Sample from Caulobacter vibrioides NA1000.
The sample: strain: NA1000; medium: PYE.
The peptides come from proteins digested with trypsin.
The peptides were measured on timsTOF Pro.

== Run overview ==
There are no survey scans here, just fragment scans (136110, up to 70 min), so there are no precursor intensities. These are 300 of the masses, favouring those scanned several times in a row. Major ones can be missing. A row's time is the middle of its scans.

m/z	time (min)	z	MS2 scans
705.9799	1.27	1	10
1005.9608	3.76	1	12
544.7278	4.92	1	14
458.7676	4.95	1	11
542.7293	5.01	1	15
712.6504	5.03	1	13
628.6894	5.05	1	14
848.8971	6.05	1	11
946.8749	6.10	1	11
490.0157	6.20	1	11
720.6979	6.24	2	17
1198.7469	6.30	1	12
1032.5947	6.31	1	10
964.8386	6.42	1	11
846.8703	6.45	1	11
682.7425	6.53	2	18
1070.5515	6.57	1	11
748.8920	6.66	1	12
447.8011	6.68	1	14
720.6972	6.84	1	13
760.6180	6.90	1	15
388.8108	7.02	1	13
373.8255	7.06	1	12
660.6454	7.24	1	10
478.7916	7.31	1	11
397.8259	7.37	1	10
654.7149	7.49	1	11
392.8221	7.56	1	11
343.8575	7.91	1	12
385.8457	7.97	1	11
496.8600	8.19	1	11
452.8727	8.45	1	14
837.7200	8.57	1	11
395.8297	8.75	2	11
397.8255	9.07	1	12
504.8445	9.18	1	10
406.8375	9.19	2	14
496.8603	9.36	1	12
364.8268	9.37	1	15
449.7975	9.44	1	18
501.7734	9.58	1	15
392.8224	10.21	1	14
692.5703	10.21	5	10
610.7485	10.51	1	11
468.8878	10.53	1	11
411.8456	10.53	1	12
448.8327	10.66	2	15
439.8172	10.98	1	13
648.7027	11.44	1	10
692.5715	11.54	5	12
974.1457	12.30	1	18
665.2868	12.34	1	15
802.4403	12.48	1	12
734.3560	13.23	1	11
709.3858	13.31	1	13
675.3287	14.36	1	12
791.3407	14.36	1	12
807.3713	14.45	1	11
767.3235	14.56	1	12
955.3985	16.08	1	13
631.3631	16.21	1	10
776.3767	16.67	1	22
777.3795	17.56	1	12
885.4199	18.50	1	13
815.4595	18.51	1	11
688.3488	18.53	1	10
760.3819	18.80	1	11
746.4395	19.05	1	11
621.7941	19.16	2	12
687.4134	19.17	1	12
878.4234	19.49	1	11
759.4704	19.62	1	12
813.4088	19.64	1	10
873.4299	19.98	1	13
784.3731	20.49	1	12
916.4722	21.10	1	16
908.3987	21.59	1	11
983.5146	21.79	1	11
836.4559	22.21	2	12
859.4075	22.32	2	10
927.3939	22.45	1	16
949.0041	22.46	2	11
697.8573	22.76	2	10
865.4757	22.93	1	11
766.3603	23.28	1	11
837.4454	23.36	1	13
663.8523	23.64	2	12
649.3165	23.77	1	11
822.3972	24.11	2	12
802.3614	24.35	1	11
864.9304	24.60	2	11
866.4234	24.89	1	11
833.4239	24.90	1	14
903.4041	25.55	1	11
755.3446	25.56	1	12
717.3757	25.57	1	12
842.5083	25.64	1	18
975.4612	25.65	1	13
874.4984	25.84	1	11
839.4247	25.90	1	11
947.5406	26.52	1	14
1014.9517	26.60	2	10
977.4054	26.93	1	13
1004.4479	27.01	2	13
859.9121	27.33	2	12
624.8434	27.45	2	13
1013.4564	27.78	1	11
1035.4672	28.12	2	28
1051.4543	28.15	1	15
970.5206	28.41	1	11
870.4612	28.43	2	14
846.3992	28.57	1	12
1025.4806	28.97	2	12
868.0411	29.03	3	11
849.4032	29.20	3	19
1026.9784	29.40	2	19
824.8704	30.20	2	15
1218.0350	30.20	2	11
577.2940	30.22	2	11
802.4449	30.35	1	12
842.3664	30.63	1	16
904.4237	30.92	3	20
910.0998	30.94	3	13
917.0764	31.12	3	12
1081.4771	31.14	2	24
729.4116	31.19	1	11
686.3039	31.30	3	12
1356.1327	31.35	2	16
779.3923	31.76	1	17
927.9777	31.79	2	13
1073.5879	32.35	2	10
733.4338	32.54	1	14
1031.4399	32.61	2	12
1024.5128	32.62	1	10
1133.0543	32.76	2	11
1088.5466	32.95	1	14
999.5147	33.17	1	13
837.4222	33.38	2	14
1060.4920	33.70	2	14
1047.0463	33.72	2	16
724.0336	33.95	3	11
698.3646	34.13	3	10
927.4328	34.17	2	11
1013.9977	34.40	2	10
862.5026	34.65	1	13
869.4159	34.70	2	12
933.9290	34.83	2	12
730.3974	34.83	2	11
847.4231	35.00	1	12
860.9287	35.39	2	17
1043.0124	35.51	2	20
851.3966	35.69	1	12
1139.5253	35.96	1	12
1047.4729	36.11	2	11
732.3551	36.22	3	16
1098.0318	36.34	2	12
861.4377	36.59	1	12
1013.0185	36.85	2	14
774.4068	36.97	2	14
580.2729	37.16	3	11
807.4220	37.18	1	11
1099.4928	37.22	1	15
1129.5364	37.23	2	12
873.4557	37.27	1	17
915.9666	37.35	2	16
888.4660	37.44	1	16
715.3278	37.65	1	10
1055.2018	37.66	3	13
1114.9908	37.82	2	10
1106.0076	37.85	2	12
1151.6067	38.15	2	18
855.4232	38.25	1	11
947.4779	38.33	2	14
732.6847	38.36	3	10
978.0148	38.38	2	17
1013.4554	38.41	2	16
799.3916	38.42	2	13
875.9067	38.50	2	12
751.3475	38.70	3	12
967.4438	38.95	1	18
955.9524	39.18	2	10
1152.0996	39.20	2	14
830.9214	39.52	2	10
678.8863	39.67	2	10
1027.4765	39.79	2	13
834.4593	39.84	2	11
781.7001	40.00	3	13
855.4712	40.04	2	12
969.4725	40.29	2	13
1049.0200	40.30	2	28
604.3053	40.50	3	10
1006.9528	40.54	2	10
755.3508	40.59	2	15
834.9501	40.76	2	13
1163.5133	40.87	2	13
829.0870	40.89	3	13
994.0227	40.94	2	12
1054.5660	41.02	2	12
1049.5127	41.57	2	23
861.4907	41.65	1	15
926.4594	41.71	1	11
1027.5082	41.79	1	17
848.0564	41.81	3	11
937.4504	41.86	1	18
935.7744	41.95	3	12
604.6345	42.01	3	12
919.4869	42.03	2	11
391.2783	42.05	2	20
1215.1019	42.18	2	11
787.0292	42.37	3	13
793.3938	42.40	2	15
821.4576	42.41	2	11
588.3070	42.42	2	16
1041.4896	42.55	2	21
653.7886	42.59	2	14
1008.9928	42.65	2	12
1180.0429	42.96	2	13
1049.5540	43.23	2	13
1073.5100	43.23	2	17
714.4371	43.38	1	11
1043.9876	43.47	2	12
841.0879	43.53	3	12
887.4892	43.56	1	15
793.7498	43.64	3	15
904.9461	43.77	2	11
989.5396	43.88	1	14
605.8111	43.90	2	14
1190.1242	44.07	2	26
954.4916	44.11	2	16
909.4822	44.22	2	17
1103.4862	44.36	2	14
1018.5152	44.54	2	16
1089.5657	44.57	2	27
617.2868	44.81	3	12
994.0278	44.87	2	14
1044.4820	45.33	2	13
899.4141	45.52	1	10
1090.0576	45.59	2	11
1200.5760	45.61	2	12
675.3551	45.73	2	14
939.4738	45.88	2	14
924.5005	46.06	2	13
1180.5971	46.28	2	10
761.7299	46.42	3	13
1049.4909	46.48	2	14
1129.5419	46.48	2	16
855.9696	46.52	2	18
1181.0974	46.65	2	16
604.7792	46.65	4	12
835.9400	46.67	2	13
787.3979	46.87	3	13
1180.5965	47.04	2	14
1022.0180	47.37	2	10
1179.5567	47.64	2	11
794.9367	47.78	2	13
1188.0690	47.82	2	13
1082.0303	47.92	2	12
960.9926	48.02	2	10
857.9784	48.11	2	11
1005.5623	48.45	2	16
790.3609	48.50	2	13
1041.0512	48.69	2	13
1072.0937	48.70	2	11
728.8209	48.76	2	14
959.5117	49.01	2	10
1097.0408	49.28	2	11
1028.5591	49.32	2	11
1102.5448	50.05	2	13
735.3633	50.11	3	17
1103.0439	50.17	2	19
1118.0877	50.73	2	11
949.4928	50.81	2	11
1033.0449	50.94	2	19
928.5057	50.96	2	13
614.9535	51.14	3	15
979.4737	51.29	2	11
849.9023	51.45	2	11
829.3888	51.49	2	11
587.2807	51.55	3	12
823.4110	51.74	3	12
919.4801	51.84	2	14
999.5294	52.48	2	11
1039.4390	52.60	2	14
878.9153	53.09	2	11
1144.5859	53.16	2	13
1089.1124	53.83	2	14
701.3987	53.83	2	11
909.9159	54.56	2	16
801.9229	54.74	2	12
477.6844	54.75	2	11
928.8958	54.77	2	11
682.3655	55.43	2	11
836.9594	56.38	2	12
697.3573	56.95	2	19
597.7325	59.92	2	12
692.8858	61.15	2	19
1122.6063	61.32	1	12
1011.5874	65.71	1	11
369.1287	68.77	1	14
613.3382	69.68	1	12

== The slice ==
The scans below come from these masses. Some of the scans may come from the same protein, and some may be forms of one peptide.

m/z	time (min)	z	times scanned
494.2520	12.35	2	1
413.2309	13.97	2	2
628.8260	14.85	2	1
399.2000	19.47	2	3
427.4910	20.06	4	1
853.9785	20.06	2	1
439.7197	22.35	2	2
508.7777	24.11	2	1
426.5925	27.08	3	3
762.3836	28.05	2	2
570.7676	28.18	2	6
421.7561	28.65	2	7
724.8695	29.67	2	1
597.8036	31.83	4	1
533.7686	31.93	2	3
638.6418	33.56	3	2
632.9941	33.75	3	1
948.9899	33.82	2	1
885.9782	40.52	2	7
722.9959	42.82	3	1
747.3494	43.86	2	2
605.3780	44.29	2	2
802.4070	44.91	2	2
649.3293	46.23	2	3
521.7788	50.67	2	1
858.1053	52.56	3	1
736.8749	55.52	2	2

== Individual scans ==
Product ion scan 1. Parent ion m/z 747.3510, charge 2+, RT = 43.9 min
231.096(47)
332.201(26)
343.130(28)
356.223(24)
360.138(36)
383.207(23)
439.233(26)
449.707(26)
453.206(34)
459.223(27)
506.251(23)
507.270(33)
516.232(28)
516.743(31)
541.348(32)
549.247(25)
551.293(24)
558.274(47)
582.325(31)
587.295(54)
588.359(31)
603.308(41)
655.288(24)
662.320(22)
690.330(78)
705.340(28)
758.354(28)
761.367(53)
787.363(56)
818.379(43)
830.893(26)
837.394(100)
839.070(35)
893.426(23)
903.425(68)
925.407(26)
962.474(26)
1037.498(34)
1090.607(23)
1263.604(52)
Possible peptides:
  TGSLFAMQAAGVEPD (50%)
  something else (50%)
Protein: Adenosylmethionine-8-amino-7-oxononanoate aminotransferase (bioA, A0A0H3C742), if the peptide is right
Fragment annotation: 690.330 is b7-H2O | 1263.604 is b13 | 231.096 is y2 | 818.379 is b8-H2O | 360.138 is y3 | 516.232 is y5

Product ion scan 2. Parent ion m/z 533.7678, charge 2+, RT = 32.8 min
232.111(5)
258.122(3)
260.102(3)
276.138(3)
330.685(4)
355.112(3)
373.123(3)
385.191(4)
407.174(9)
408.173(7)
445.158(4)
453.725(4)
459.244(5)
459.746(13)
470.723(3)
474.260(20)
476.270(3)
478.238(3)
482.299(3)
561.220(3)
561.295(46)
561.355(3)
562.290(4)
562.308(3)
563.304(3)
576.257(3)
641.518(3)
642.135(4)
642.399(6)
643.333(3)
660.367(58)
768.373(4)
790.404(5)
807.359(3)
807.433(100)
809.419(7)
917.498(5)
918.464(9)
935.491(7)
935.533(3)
Possible peptides:
  MQFVSALDR (99%)
Protein: Acetolactate synthase (CCNA_00397, A0A0H3C5S6)
Fragment annotation: 807.433 is y7 | 660.367 is y6 | 561.295 is y5 | 474.260 is y4 | 459.746 is y8-NH3^2 | 918.464 is y8-NH3 | 407.174 is b3 | 935.491 is y8 | 917.498 is y8-H2O | 459.244 is y8-H2O^2 | 790.404 is y7-NH3 | 232.111 is a2 | 330.685 is y6^2 | 643.333 is y6-NH3 | 576.257 is b5-NH3 | 260.102 is b2

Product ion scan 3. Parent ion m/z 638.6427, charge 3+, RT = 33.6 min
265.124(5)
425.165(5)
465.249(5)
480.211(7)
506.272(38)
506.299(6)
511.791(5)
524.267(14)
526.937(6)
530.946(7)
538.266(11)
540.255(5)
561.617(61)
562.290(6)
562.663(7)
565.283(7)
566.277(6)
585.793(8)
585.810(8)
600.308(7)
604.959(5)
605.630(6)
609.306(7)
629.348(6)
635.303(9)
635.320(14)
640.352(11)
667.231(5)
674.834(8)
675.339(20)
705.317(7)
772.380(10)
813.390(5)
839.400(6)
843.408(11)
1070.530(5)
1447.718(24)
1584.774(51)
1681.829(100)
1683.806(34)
Possible peptides:
  TMPHVMFGGLAHEPAYR (99%)
Protein: Adenosylmethionine-8-amino-7-oxononanoate aminotransferase (bioA, A0A0H3C742)
Fragment annotation: 1681.829 is y15 | 1584.774 is y14 | 506.272 is y4 | 1447.718 is y13 | 635.320 is y5 | 843.408 is y7 | 772.380 is y6 | 674.834 is y12^2 | 609.306 is y11^2 | 600.308 is y11-H2O^2 | 566.277 is b5 | 604.959 is y16^3 | 1070.530 is y10

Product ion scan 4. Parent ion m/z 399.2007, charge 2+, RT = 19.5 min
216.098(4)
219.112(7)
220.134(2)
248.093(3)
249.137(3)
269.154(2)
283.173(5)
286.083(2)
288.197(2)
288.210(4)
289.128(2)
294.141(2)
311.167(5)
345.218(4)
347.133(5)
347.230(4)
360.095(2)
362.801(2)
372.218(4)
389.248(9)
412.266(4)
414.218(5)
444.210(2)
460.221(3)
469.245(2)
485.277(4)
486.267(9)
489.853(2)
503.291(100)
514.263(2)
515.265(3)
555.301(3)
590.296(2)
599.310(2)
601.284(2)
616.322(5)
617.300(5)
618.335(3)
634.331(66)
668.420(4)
Possible peptides: unassigned

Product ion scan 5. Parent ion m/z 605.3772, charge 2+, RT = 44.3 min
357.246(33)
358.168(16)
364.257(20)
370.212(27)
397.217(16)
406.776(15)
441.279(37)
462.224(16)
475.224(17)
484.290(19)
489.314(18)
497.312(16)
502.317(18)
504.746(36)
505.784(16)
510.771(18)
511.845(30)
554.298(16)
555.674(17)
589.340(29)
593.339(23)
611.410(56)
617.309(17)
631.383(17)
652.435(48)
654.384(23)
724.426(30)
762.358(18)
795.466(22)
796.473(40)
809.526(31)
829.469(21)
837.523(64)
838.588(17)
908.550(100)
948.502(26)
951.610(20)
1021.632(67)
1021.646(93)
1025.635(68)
Possible peptides:
  ALGGATKPVLLLG (99%)
Protein: Acetolactate synthase (CCNA_00397, A0A0H3C5S6)
Fragment annotation: 908.550 is b10 | 1021.646 is b11 | 1025.635 is y11 | 611.410 is y6 | 370.212 is b5 | 795.466 is b9 | 502.317 is b11-H2O^2

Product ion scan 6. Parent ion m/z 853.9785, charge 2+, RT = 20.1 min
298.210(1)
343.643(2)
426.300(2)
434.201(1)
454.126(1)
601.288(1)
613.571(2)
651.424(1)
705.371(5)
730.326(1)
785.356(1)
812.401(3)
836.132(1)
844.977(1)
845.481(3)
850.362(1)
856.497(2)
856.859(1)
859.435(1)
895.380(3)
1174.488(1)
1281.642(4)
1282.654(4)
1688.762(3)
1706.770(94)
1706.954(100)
Possible peptides:
  VVVKPQVSAGSHETIR (60%)
  something else (40%)
Protein: ATP-grasp domain protein (CCNA_03848, A0A0H3CDC5), if the peptide is right
Fragment annotation: 705.371 is y13^2 | 1282.654 is y12 M+1 | 1281.642 is y12 | 426.300 is b4 | 298.210 is b3

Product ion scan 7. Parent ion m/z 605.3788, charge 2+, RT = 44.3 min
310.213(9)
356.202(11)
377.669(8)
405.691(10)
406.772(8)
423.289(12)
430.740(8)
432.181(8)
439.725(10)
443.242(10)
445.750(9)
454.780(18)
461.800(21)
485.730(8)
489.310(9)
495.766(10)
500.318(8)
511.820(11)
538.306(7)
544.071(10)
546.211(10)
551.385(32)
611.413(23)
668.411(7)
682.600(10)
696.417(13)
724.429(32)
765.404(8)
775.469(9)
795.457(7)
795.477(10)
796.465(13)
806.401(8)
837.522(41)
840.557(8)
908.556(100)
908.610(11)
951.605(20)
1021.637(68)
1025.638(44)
The same precursor as scan 5 and at about the same time. Recurring here: scan 5's b9, b10, b11, y6 and y11.
Possible peptides:
  ALGGATKPVLLLG (99%)
Protein: Acetolactate synthase (CCNA_00397, A0A0H3C5S6)
Fragment annotation: 908.556 is b10 | 1021.637 is b11 | 1025.638 is y11 | 611.413 is y6 | 951.605 is y10-NH3 | 454.780 is b10^2 | 696.417 is b8 | 795.477 is b9 | 310.213 is internal-PVL | 840.557 is y8 | 668.411 is a8

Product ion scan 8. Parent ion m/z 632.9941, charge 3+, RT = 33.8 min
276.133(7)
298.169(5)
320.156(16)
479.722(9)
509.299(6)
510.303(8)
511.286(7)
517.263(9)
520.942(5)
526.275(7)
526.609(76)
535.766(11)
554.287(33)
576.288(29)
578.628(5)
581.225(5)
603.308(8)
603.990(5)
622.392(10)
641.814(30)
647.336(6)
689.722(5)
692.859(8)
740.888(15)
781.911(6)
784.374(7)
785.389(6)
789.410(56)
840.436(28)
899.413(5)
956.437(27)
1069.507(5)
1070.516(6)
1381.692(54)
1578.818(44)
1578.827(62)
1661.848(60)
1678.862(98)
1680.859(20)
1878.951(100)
Possible peptides:
  AFTPVVNVIGDHATYHR (99%)
Protein: Acetolactate synthase (CCNA_00397, A0A0H3C5S6)
Fragment annotation: 1678.862 is y15 | 526.609 is y14^3 | 1661.848 is y15-NH3 | 789.410 is y14^2 | 1381.692 is y12 | 641.814 is y11^2 | 576.288 is y4 | 956.437 is y8 | 320.156 is b3 | 740.888 is y13^2 | 622.392 is internal-PVVNVI | 784.374 is y6 | 647.336 is y5 | 1070.516 is y9 M+1 | 899.413 is y7 | 1069.507 is y9

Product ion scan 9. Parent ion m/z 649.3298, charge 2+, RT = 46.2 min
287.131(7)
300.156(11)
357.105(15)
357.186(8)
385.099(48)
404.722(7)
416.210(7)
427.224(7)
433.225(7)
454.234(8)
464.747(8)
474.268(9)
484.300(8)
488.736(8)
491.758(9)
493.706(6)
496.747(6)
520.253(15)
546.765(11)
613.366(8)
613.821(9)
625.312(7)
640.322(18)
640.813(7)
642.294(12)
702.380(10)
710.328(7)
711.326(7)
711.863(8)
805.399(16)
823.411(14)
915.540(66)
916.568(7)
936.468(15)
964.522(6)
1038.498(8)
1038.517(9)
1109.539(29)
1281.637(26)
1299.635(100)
Possible peptides:
  AHDWLSLTGGAIG (90%)
Protein: Acetolactate synthase (CCNA_00397, A0A0H3C5S6)
Fragment annotation: 1109.539 is b11 | 640.322 is precursor-H2O^2 | 805.399 is b7-H2O | 823.411 is b7 | 613.821 is y12^2 | 1038.498 is b10 | 710.328 is b6 | 640.813 is precursor-NH3^2

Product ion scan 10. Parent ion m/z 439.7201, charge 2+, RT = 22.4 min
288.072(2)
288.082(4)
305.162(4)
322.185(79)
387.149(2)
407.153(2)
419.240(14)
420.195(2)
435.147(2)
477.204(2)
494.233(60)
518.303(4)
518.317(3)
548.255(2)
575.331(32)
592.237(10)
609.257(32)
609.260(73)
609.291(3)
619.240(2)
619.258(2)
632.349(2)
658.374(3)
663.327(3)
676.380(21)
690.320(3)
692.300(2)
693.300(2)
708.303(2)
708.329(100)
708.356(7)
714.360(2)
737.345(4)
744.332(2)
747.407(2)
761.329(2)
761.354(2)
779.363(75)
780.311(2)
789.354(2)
Possible peptides:
  VAVDGDFR (99%)
Protein: ATP-grasp domain protein (CCNA_03848, A0A0H3CDC5)
Fragment annotation: 708.329 is y6 | 322.185 is y2 | 779.363 is y7 | 609.260 is y5 | 494.233 is y4 | 592.237 is y5-NH3 | 305.162 is y2-NH3 | 288.082 is internal-DGD | 690.320 is y6-H2O | 761.354 is y7-H2O | 387.149 is internal-VDGD | 477.204 is y4-NH3 | 435.147 is internal-DGDF

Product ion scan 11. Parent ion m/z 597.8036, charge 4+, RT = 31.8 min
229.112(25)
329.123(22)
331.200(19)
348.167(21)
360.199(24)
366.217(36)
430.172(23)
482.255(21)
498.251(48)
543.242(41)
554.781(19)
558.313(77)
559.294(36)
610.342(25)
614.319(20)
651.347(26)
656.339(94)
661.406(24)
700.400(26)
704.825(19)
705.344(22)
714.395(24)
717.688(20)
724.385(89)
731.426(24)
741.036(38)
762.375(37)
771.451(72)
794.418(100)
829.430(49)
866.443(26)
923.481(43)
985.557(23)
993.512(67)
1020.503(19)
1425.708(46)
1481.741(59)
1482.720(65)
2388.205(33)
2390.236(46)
Possible peptides:
  PAC(cam)TLLHLGPGYANGAANLHNAR (99%)
Protein: Acetolactate synthase (CCNA_00397, A0A0H3C5S6)
Fragment annotation: 656.339 is b6 | 724.385 is y6 | 1482.720 is y15 | 1425.708 is y14 | 923.481 is y9 | 559.294 is b11^2 | 2388.205 is precursor | 866.443 is y8 | 610.342 is y5 | 360.199 is y3 | 430.172 is b4 | 329.123 is b3 | 482.255 is b9^2 | 554.781 is y11^2 | 1020.503 is y10-NH3

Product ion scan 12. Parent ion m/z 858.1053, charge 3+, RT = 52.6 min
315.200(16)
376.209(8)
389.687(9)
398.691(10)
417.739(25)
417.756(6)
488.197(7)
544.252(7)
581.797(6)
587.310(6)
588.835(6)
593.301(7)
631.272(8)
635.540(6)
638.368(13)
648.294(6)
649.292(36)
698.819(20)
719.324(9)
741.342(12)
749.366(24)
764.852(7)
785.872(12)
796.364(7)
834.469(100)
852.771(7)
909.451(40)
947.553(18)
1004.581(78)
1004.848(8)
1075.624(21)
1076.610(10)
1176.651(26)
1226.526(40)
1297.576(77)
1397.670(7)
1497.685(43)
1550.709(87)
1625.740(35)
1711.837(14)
Possible peptides:
  HMPTDTIISDDAVTAGLPIFTQTK (90%)
Protein: Acetolactate synthase (CCNA_00397, A0A0H3C5S6)
Fragment annotation: 834.469 is y7 | 1550.709 is b15-H2O | 1004.581 is y9 | 1297.576 is b12 | 1497.685 is b14 | 1226.526 is b11 | 909.451 is b8 | 649.292 is b12^2 | 1625.740 is b16 | 1176.651 is y11 | 417.739 is y7^2 | 1075.624 is y10 | 698.819 is b13^2 | 947.553 is y8 | 638.368 is y12^2 | 398.691 is b7^2 | 389.687 is b7-H2O^2 | 796.364 is b7 | 588.835 is y11^2

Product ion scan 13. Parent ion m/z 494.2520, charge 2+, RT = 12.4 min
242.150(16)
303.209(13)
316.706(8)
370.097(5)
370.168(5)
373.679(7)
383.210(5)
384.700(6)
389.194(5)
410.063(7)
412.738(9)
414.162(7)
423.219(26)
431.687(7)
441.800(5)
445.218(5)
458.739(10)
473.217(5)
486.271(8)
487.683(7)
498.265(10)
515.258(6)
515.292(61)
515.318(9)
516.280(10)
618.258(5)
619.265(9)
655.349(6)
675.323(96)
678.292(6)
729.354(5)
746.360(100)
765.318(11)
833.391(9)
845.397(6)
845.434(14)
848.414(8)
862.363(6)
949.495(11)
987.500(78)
Possible peptides:
  AAVAC(cam)PDRK (99%)
Protein: Acetolactate synthase (CCNA_00397, A0A0H3C5S6)
Fragment annotation: 746.360 is y6 | 675.323 is y5 | 987.500 is precursor | 515.292 is y4 | 423.219 is y7^2 | 242.150 is b3 | 845.434 is y7 | 303.209 is y2 | 458.739 is y8^2 | 498.265 is y4-NH3 | 373.679 is y6^2 | 473.217 is b5

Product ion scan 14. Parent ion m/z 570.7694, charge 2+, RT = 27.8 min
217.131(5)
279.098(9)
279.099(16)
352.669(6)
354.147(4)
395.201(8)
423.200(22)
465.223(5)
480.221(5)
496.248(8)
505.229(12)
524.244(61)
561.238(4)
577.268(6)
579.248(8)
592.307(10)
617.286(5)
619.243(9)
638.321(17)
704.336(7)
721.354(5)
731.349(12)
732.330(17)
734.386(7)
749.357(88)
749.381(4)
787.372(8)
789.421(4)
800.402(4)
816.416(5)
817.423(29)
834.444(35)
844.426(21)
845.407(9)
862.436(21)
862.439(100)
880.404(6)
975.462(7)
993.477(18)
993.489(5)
Possible peptides:
  GLDHTPQLME (99%)
Protein: ATP-grasp domain protein (CCNA_03848, A0A0H3CDC5)
Fragment annotation: 862.439 is b8 | 749.357 is b7 | 524.244 is b5 | 834.444 is a8 | 423.200 is b4 | 844.426 is b8-H2O | 993.477 is b9 | 732.330 is b7-NH3 | 279.099 is y2 | 731.349 is b7-H2O | 845.407 is b8-NH3 | 496.248 is a5 | 395.201 is a4 | 975.462 is b9-H2O | 617.286 is y5

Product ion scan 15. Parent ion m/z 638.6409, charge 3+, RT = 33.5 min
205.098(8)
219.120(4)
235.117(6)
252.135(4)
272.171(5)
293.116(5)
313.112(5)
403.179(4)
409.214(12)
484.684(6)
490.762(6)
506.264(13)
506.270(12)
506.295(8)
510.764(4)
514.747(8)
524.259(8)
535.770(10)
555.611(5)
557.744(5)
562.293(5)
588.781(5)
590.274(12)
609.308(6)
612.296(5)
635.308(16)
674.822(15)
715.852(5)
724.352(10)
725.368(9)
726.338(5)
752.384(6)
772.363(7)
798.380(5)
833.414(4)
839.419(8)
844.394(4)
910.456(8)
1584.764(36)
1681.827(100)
Same precursor as scan 3 and at about the same time. Shared peaks include scan 3's y4, y5, y6, y11^2, y12^2, y14 and y15.
Possible peptides:
  TMPHVMFGGLAHEPAYR (99%)
Protein: Adenosylmethionine-8-amino-7-oxononanoate aminotransferase (bioA, A0A0H3C742)
Fragment annotation: 1681.827 is y15 | 1584.764 is y14 | 635.308 is y5 | 674.822 is y12^2 | 506.270 is y4 | 409.214 is y3 | 724.352 is y13^2 | 535.770 is y10^2 | 205.098 is a2 | 772.363 is y6 | 235.117 is internal-PH | 609.308 is y11^2 | 612.296 is internal-PHVMF | 715.852 is y13-NH3^2 | 844.394 is b7

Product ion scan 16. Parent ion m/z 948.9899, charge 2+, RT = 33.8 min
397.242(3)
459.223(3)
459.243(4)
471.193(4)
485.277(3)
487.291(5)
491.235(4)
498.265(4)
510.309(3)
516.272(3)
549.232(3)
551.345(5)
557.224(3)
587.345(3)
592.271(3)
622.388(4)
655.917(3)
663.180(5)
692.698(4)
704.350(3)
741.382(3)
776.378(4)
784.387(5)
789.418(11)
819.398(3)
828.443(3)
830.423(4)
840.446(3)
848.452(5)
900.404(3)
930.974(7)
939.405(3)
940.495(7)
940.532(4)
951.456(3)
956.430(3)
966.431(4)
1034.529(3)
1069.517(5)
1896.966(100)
Same neutral mass as scan 8, at another charge and at about the same time. Shared peaks include that scan's y6, y8, y9 and y14^2.
Possible peptides:
  AFTPVVNVIGDHATYHR (90%)
Protein: Acetolactate synthase (CCNA_00397, A0A0H3C5S6)
Fragment annotation: 1896.966 is precursor | 789.418 is y14^2 | 784.387 is y6 | 1069.517 is y9 | 498.265 is b5-H2O | 956.430 is y8 | 939.405 is y8-NH3 | 516.272 is b5

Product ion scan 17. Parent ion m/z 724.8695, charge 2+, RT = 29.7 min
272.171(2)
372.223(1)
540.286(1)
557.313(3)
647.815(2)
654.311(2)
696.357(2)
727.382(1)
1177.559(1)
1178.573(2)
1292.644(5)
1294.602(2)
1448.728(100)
Possible peptides:
  MQFVSALDREPR (60%)
  something else (40%)
Protein: Acetolactate synthase (CCNA_00397, A0A0H3C5S6), if the peptide is right
Fragment annotation: 1448.728 is precursor | 557.313 is y4 | 272.171 is y2 | 1178.573 is b10 M+1 | 1177.559 is b10 | 540.286 is y4-NH3

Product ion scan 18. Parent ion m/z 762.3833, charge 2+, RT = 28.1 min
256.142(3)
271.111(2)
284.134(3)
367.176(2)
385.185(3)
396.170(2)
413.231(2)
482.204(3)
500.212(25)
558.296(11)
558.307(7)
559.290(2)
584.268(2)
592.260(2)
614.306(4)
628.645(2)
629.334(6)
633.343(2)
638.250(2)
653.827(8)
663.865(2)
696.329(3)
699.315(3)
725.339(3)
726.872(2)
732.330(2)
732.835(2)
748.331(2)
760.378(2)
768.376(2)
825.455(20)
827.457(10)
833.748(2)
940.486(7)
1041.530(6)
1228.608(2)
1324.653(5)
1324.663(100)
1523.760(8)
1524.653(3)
Possible peptides:
  AQPWTDPVAPSQAR (99%)
Protein: ATP-grasp domain protein (CCNA_03848, A0A0H3CDC5)
Fragment annotation: 1324.663 is y12 | 500.212 is internal-PWTD | 825.455 is y8 | 558.296 is y5 | 1523.760 is precursor | 653.827 is y12-H2O^2 | 940.486 is y9 | 1041.530 is y10 | 629.334 is y6 | 614.306 is y11^2 | 385.185 is internal-PWT | 696.329 is internal-PWTDPV | 699.315 is b6 | 413.231 is y8^2 | 367.176 is internal-PWT-H2O | 726.872 is y13^2

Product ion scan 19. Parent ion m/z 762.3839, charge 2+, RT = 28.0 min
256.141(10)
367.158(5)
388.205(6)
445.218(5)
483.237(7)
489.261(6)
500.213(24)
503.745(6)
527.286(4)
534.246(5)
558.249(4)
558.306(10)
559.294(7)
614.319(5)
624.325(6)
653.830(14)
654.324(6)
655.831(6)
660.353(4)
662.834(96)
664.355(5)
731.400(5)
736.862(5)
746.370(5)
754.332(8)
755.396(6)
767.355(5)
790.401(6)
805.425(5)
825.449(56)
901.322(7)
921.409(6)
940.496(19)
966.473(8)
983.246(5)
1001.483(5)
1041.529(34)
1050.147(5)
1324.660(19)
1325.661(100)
The same precursor as scan 18 and at about the same time. Shared peaks include scan 18's y5, y8, y9, y10, y11^2 and y12.
Possible peptides:
  AQPWTDPVAPSQAR (90%)
Protein: ATP-grasp domain protein (CCNA_03848, A0A0H3CDC5)
Fragment annotation: 662.834 is y12^2 | 825.449 is y8 | 1041.529 is y10 | 500.213 is internal-PWTD | 1324.660 is y12 | 940.496 is y9 | 653.830 is y12-H2O^2 | 558.306 is y5 | 966.473 is b9 | 483.237 is b4 | 654.324 is y12-NH3^2 | 614.319 is y11^2

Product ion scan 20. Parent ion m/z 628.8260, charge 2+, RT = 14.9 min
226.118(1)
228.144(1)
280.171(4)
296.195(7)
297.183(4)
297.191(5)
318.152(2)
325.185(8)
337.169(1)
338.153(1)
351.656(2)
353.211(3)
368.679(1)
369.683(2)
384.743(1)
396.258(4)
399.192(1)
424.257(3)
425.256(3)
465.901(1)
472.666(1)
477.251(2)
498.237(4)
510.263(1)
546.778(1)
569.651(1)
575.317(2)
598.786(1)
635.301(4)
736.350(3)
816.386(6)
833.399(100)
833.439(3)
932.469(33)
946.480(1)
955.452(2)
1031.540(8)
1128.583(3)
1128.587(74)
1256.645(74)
Possible peptides:
  GAPVVPTHAHDR (99%)
Protein: ATP-grasp domain protein (CCNA_03848, A0A0H3CDC5)
Fragment annotation: 833.399 is y7 | 1256.645 is precursor | 1128.587 is y10 | 932.469 is y8 | 325.185 is b4 | 1031.540 is y9 | 296.195 is internal-PVV | 816.386 is y7-NH3 | 297.191 is a4 | 396.258 is a5 | 635.301 is y5 | 498.237 is y4 | 424.257 is b5 | 736.350 is y6 | 368.679 is y6^2 | 226.118 is b3

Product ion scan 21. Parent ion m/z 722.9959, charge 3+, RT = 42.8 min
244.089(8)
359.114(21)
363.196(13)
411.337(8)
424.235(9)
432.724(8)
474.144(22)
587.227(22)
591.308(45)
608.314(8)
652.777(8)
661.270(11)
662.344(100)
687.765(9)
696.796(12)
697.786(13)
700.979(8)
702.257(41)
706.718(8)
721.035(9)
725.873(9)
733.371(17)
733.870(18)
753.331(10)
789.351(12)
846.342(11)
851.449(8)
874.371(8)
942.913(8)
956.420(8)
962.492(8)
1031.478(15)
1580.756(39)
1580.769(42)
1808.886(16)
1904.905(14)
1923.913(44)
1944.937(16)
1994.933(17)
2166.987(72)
Possible peptides:
  DGADDLDPAHGAADALADLSTR (99%)
Protein: HAD family hydrolase (CCNA_02548, A0A0H3CA24)
Fragment annotation: 662.344 is y6 | 2166.987 is precursor | 591.308 is y5 | 1923.913 is y19 | 1580.769 is y16 | 702.257 is b7 | 474.144 is b5 | 587.227 is b6 | 359.114 is b4 | 733.870 is y15^2 M+1 | 1994.933 is y20 | 733.371 is y15^2 | 1808.886 is y18 | 363.196 is y3 | 696.796 is b15^2 | 661.270 is b14^2 | 753.331 is b16^2 | 244.089 is b3

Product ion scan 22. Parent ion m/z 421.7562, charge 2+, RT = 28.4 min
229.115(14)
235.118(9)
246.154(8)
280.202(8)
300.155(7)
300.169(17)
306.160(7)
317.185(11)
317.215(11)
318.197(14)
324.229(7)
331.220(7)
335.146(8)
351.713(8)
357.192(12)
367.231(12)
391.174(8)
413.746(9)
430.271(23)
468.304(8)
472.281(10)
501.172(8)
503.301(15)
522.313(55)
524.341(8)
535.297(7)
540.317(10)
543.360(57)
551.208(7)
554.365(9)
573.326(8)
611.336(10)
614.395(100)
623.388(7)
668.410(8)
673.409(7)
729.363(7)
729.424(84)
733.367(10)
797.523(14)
Possible peptides:
  LDALLAAR (90%)
  IDALLAAR (10%)
Mass alone cannot separate the I and L versions.
Protein: Adenosylmethionine-8-amino-7-oxononanoate aminotransferase (bioA, A0A0H3C742)
Fragment annotation, taking the likeliest candidate: 614.395 is y6 | 729.424 is y7 | 543.360 is y5 | 430.271 is y4 | 300.169 is y3-NH3 | 229.115 is b2 | 246.154 is y2 | 300.155 is b3

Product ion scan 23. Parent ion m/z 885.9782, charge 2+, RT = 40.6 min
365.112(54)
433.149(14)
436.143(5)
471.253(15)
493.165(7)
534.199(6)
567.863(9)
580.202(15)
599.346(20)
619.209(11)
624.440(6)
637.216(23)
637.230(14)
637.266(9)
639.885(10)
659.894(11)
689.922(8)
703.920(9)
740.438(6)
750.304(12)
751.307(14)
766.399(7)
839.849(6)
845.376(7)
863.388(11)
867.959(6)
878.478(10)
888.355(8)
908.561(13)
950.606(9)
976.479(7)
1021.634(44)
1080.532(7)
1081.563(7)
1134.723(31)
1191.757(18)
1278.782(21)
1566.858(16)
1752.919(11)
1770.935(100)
Possible peptides:
  ALGGATKPVLLLGSGAC(cam)GE (99%)
Protein: Acetolactate synthase (CCNA_00397, A0A0H3C5S6)
Fragment annotation: 1770.935 is precursor | 365.112 is y3 | 1021.634 is b11 | 1134.723 is b12 | 1278.782 is b14 | 599.346 is b7 | 1191.757 is b13 | 1566.858 is b17 | 580.202 is y6 | 471.253 is b6 | 637.230 is y7 | 908.561 is b10 | 750.304 is y8 | 619.209 is y7-H2O | 659.894 is b15-NH3^2 | 863.388 is y9 | 639.885 is b14^2 | 703.920 is b16^2 | 567.863 is b12^2 | 845.376 is y9-H2O | 976.479 is y10 | 493.165 is y5 | 436.143 is y4

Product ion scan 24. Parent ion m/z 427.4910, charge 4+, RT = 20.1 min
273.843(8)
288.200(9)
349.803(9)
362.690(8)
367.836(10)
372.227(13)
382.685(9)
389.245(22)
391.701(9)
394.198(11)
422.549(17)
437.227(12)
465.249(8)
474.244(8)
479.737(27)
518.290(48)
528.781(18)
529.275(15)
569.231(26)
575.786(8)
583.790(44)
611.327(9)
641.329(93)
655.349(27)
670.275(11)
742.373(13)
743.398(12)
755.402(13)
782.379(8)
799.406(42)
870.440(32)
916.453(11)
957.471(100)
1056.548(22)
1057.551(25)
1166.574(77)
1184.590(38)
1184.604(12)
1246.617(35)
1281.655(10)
Possible peptides:
  VVVKPQVSAGSHETIR (99%)
Protein: ATP-grasp domain protein (CCNA_03848, A0A0H3CDC5)
Fragment annotation: 957.471 is y9 | 641.329 is y12^2 | 1166.574 is y11-H2O | 518.290 is y4 | 583.790 is y11-H2O^2 | 799.406 is y7 | 870.440 is y8 | 655.349 is y5 | 1057.551 is y10 M+1 | 389.245 is y3 | 1056.548 is y10 | 528.781 is y10^2 | 372.227 is y3-NH3 | 742.373 is y6 | 1184.604 is y11 | 1281.655 is y12 | 288.200 is y2 | 391.701 is y7-NH3^2 | 782.379 is y7-NH3 | 362.690 is y6-H2O^2

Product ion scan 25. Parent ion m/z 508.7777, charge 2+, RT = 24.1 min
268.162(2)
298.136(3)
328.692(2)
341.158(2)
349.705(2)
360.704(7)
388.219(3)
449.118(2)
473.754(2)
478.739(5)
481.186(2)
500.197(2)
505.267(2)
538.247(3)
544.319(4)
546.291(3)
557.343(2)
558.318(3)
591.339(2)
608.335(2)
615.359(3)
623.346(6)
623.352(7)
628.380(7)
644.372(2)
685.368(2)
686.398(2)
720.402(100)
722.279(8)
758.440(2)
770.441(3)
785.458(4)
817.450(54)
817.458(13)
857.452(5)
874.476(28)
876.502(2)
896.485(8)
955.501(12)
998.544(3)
Possible peptides:
  AAGPPLTYAR (99%)
Protein: ATP-grasp domain protein (CCNA_03848, A0A0H3CDC5)
Fragment annotation: 720.402 is y6 | 874.476 is y8 | 817.458 is y7 | 360.704 is y6^2 | 623.352 is y5 | 857.452 is y8-NH3 | 546.291 is internal-PLTYA | 608.335 is b7

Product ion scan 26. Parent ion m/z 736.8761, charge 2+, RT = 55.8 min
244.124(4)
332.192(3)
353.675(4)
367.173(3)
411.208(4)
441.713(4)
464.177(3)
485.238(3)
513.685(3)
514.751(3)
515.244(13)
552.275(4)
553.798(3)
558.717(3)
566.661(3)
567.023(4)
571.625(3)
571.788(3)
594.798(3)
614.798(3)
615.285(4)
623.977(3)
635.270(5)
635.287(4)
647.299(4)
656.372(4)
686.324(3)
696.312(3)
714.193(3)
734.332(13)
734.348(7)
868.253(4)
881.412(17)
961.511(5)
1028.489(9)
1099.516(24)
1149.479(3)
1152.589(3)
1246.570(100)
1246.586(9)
Possible peptides: no confident match

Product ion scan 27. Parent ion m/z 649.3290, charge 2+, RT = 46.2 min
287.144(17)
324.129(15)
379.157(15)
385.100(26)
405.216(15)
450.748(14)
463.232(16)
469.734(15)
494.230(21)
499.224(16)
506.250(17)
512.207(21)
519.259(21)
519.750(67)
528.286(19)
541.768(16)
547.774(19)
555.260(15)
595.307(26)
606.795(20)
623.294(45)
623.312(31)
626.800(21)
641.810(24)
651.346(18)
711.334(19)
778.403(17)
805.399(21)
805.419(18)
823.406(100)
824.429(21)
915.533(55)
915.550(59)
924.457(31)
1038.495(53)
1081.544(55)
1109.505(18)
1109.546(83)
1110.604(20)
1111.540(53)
Same precursor as scan 9 and at about the same time. The peaks in common include that scan's b7, b10 and b11.
Possible peptides:
  AHDWLSLTGGAIG (99%)
Protein: Acetolactate synthase (CCNA_00397, A0A0H3C5S6)
Fragment annotation: 823.406 is b7 | 1109.546 is b11 | 519.750 is b10^2 | 1081.544 is a11 | 1038.495 is b10 | 623.294 is b5 | 924.457 is b8 | 805.399 is b7-H2O | 324.129 is b3

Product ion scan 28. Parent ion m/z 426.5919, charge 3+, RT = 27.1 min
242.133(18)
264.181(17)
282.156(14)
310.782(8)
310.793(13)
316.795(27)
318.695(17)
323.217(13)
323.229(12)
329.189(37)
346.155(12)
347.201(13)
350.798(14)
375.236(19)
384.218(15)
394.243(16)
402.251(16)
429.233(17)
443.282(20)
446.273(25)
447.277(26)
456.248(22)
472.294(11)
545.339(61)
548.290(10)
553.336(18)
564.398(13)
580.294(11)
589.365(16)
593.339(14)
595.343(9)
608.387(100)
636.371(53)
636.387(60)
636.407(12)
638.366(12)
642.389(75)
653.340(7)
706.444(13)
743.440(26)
Possible peptides:
  TARPPLPVVATR (99%)
Protein: Adenosylmethionine-8-amino-7-oxononanoate aminotransferase (bioA, A0A0H3C742)
Fragment annotation: 608.387 is a6 | 642.389 is y6 | 545.339 is y5 | 636.387 is b6 | 329.189 is b3 | 446.273 is y4 | 553.336 is y10^2 | 318.695 is b6^2 | 347.201 is y3

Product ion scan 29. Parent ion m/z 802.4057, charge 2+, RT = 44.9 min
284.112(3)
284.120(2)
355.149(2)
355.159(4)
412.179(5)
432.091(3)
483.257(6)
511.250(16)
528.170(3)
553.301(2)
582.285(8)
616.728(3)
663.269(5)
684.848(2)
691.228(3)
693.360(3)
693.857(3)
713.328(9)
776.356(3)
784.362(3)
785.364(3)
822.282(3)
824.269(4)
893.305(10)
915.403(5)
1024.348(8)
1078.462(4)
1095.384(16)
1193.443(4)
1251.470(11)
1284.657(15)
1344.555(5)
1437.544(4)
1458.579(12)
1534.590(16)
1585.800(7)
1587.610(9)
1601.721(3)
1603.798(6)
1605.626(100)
Possible peptides:
  AFTPVVNVIGDHATY (75%)
  something else (25%)
Protein: Acetolactate synthase (CCNA_00397, A0A0H3C5S6), if the peptide is right
Fragment annotation: 1284.657 is y12 | 663.269 is y6 | 776.356 is y7 | 693.857 is y13^2 M+1 | 693.360 is y13^2 | 684.848 is y13-NH3^2

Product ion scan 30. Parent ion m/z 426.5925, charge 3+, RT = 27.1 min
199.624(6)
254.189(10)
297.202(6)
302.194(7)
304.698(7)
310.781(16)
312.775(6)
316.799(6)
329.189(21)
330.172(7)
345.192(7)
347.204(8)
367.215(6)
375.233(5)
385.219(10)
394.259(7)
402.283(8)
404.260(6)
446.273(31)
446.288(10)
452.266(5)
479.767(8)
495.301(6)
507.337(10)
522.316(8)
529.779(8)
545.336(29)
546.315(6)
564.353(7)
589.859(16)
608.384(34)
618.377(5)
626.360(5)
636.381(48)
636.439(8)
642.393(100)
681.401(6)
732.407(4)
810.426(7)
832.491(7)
The same precursor as scan 28 and at about the same time. The peaks in common include scan 28's b3, b6, y3, y4, y5 and y6.
Possible peptides:
  TARPPLPVVATR (90%)
Protein: Adenosylmethionine-8-amino-7-oxononanoate aminotransferase (bioA, A0A0H3C742)
Fragment annotation: 642.393 is y6 | 636.381 is b6 | 608.384 is a6 | 446.273 is y4 | 545.336 is y5 | 329.189 is b3 | 347.204 is y3 | 330.172 is y3-NH3 | 832.491 is b8 | 367.215 is b7^2 | 618.377 is b6-H2O

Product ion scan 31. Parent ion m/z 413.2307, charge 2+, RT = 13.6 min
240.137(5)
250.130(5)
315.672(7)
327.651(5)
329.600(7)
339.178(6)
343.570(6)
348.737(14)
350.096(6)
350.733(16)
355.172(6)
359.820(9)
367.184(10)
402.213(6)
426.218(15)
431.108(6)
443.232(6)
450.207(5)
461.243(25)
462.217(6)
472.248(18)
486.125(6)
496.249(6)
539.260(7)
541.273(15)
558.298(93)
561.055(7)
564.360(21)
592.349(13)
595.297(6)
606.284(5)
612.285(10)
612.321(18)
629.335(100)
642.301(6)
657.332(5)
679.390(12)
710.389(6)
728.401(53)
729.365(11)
Possible peptides:
  PVAPSQAR (99%)
Protein: ATP-grasp domain protein (CCNA_03848, A0A0H3CDC5)
Fragment annotation: 629.335 is y6 | 558.298 is y5 | 728.401 is y7 | 461.243 is y4 | 612.321 is y6-NH3 | 541.273 is y5-NH3 | 710.389 is y7-H2O | 443.232 is y4-H2O

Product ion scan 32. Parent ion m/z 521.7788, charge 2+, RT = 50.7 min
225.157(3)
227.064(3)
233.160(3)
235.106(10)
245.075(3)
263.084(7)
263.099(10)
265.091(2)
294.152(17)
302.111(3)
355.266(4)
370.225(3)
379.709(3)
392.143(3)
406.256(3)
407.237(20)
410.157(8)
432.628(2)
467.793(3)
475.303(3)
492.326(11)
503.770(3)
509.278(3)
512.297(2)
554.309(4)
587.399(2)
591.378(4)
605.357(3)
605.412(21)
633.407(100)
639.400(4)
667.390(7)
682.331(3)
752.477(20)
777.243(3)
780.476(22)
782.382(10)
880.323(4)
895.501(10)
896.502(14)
Possible peptides:
  HGVLLIFDE (98%)
Protein: Adenosylmethionine-8-amino-7-oxononanoate aminotransferase (bioA, A0A0H3C742)
Fragment annotation: 633.407 is b6 | 780.476 is b7 | 605.412 is a6 | 407.237 is b4 | 752.477 is a7 | 294.152 is b3 | 895.501 is b8 | 410.157 is y3 | 263.084 is y2 | 245.075 is y2-H2O | 392.143 is y3-H2O

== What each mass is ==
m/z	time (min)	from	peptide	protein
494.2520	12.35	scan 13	AAVAC(cam)PDRK	Acetolactate synthase (A0A0H3C5S6)
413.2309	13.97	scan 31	PVAPSQAR	ATP-grasp domain protein (A0A0H3CDC5)
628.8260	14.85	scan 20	GAPVVPTHAHDR	ATP-grasp domain protein (A0A0H3CDC5)
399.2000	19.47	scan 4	unknown	-
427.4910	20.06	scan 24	VVVKPQVSAGSHETIR	ATP-grasp domain protein (A0A0H3CDC5)
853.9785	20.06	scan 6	VVVKPQVSAGSHETIR (uncertain)	ATP-grasp domain protein (A0A0H3CDC5), if the peptide is right
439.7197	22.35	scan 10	VAVDGDFR	ATP-grasp domain protein (A0A0H3CDC5)
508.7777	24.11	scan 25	AAGPPLTYAR	ATP-grasp domain protein (A0A0H3CDC5)
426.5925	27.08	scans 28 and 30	TARPPLPVVATR	bioA
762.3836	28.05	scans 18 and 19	AQPWTDPVAPSQAR	ATP-grasp domain protein (A0A0H3CDC5)
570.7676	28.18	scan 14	GLDHTPQLME	ATP-grasp domain protein (A0A0H3CDC5)
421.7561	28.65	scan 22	LDALLAAR	bioA
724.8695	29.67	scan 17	MQFVSALDREPR (uncertain)	Acetolactate synthase (A0A0H3C5S6), if the peptide is right
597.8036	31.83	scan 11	PAC(cam)TLLHLGPGYANGAANLHNAR	Acetolactate synthase (A0A0H3C5S6)
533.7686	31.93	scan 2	MQFVSALDR	Acetolactate synthase (A0A0H3C5S6)
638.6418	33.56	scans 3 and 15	TMPHVMFGGLAHEPAYR	bioA
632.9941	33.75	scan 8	AFTPVVNVIGDHATYHR	Acetolactate synthase (A0A0H3C5S6)
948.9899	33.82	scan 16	AFTPVVNVIGDHATYHR	Acetolactate synthase (A0A0H3C5S6)
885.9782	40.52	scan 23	ALGGATKPVLLLGSGAC(cam)GE	Acetolactate synthase (A0A0H3C5S6)
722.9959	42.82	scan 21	DGADDLDPAHGAADALADLSTR	HAD family hydrolase (A0A0H3CA24)
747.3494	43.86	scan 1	TGSLFAMQAAGVEPD (uncertain)	bioA, if the peptide is right
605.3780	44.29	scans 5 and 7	ALGGATKPVLLLG	Acetolactate synthase (A0A0H3C5S6)
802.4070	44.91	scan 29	AFTPVVNVIGDHATY (uncertain)	Acetolactate synthase (A0A0H3C5S6), if the peptide is right
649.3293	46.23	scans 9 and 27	AHDWLSLTGGAIG	Acetolactate synthase (A0A0H3C5S6)
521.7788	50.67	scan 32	HGVLLIFDE	bioA
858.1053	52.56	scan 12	HMPTDTIISDDAVTAGLPIFTQTK	Acetolactate synthase (A0A0H3C5S6)
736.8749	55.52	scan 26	unknown	-

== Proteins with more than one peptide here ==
- Scans 2, 5, 7, 8, 9, 11, 12, 13, 16, 23 and 27: 8 peptides of Acetolactate synthase (CCNA_00397, A0A0H3C5S6). These scans cover residues 28-36, 65-87, 89-105, 193-211, 347-370, 374-386 and 395-403 of its 512 residues. Scans 17 and 29 may belong here too.
- Scans 3, 15, 22, 28, 30 and 32: 4 peptides of Adenosylmethionine-8-amino-7-oxononanoate aminotransferase (bioA, A0A0H3C742). These scans cover residues 23-34, 75-91, 189-196 and 233-241 of its 420 residues. Scan 1 may belong here too.
- Scans 10, 14, 18, 19, 20, 24, 25 and 31: 7 peptides of ATP-grasp domain protein (CCNA_03848, A0A0H3CDC5). These scans cover residues 40-53, 107-118, 136-151, 197-204, 232-241 and 247-256 of its 285 residues. Scan 6 may belong here too.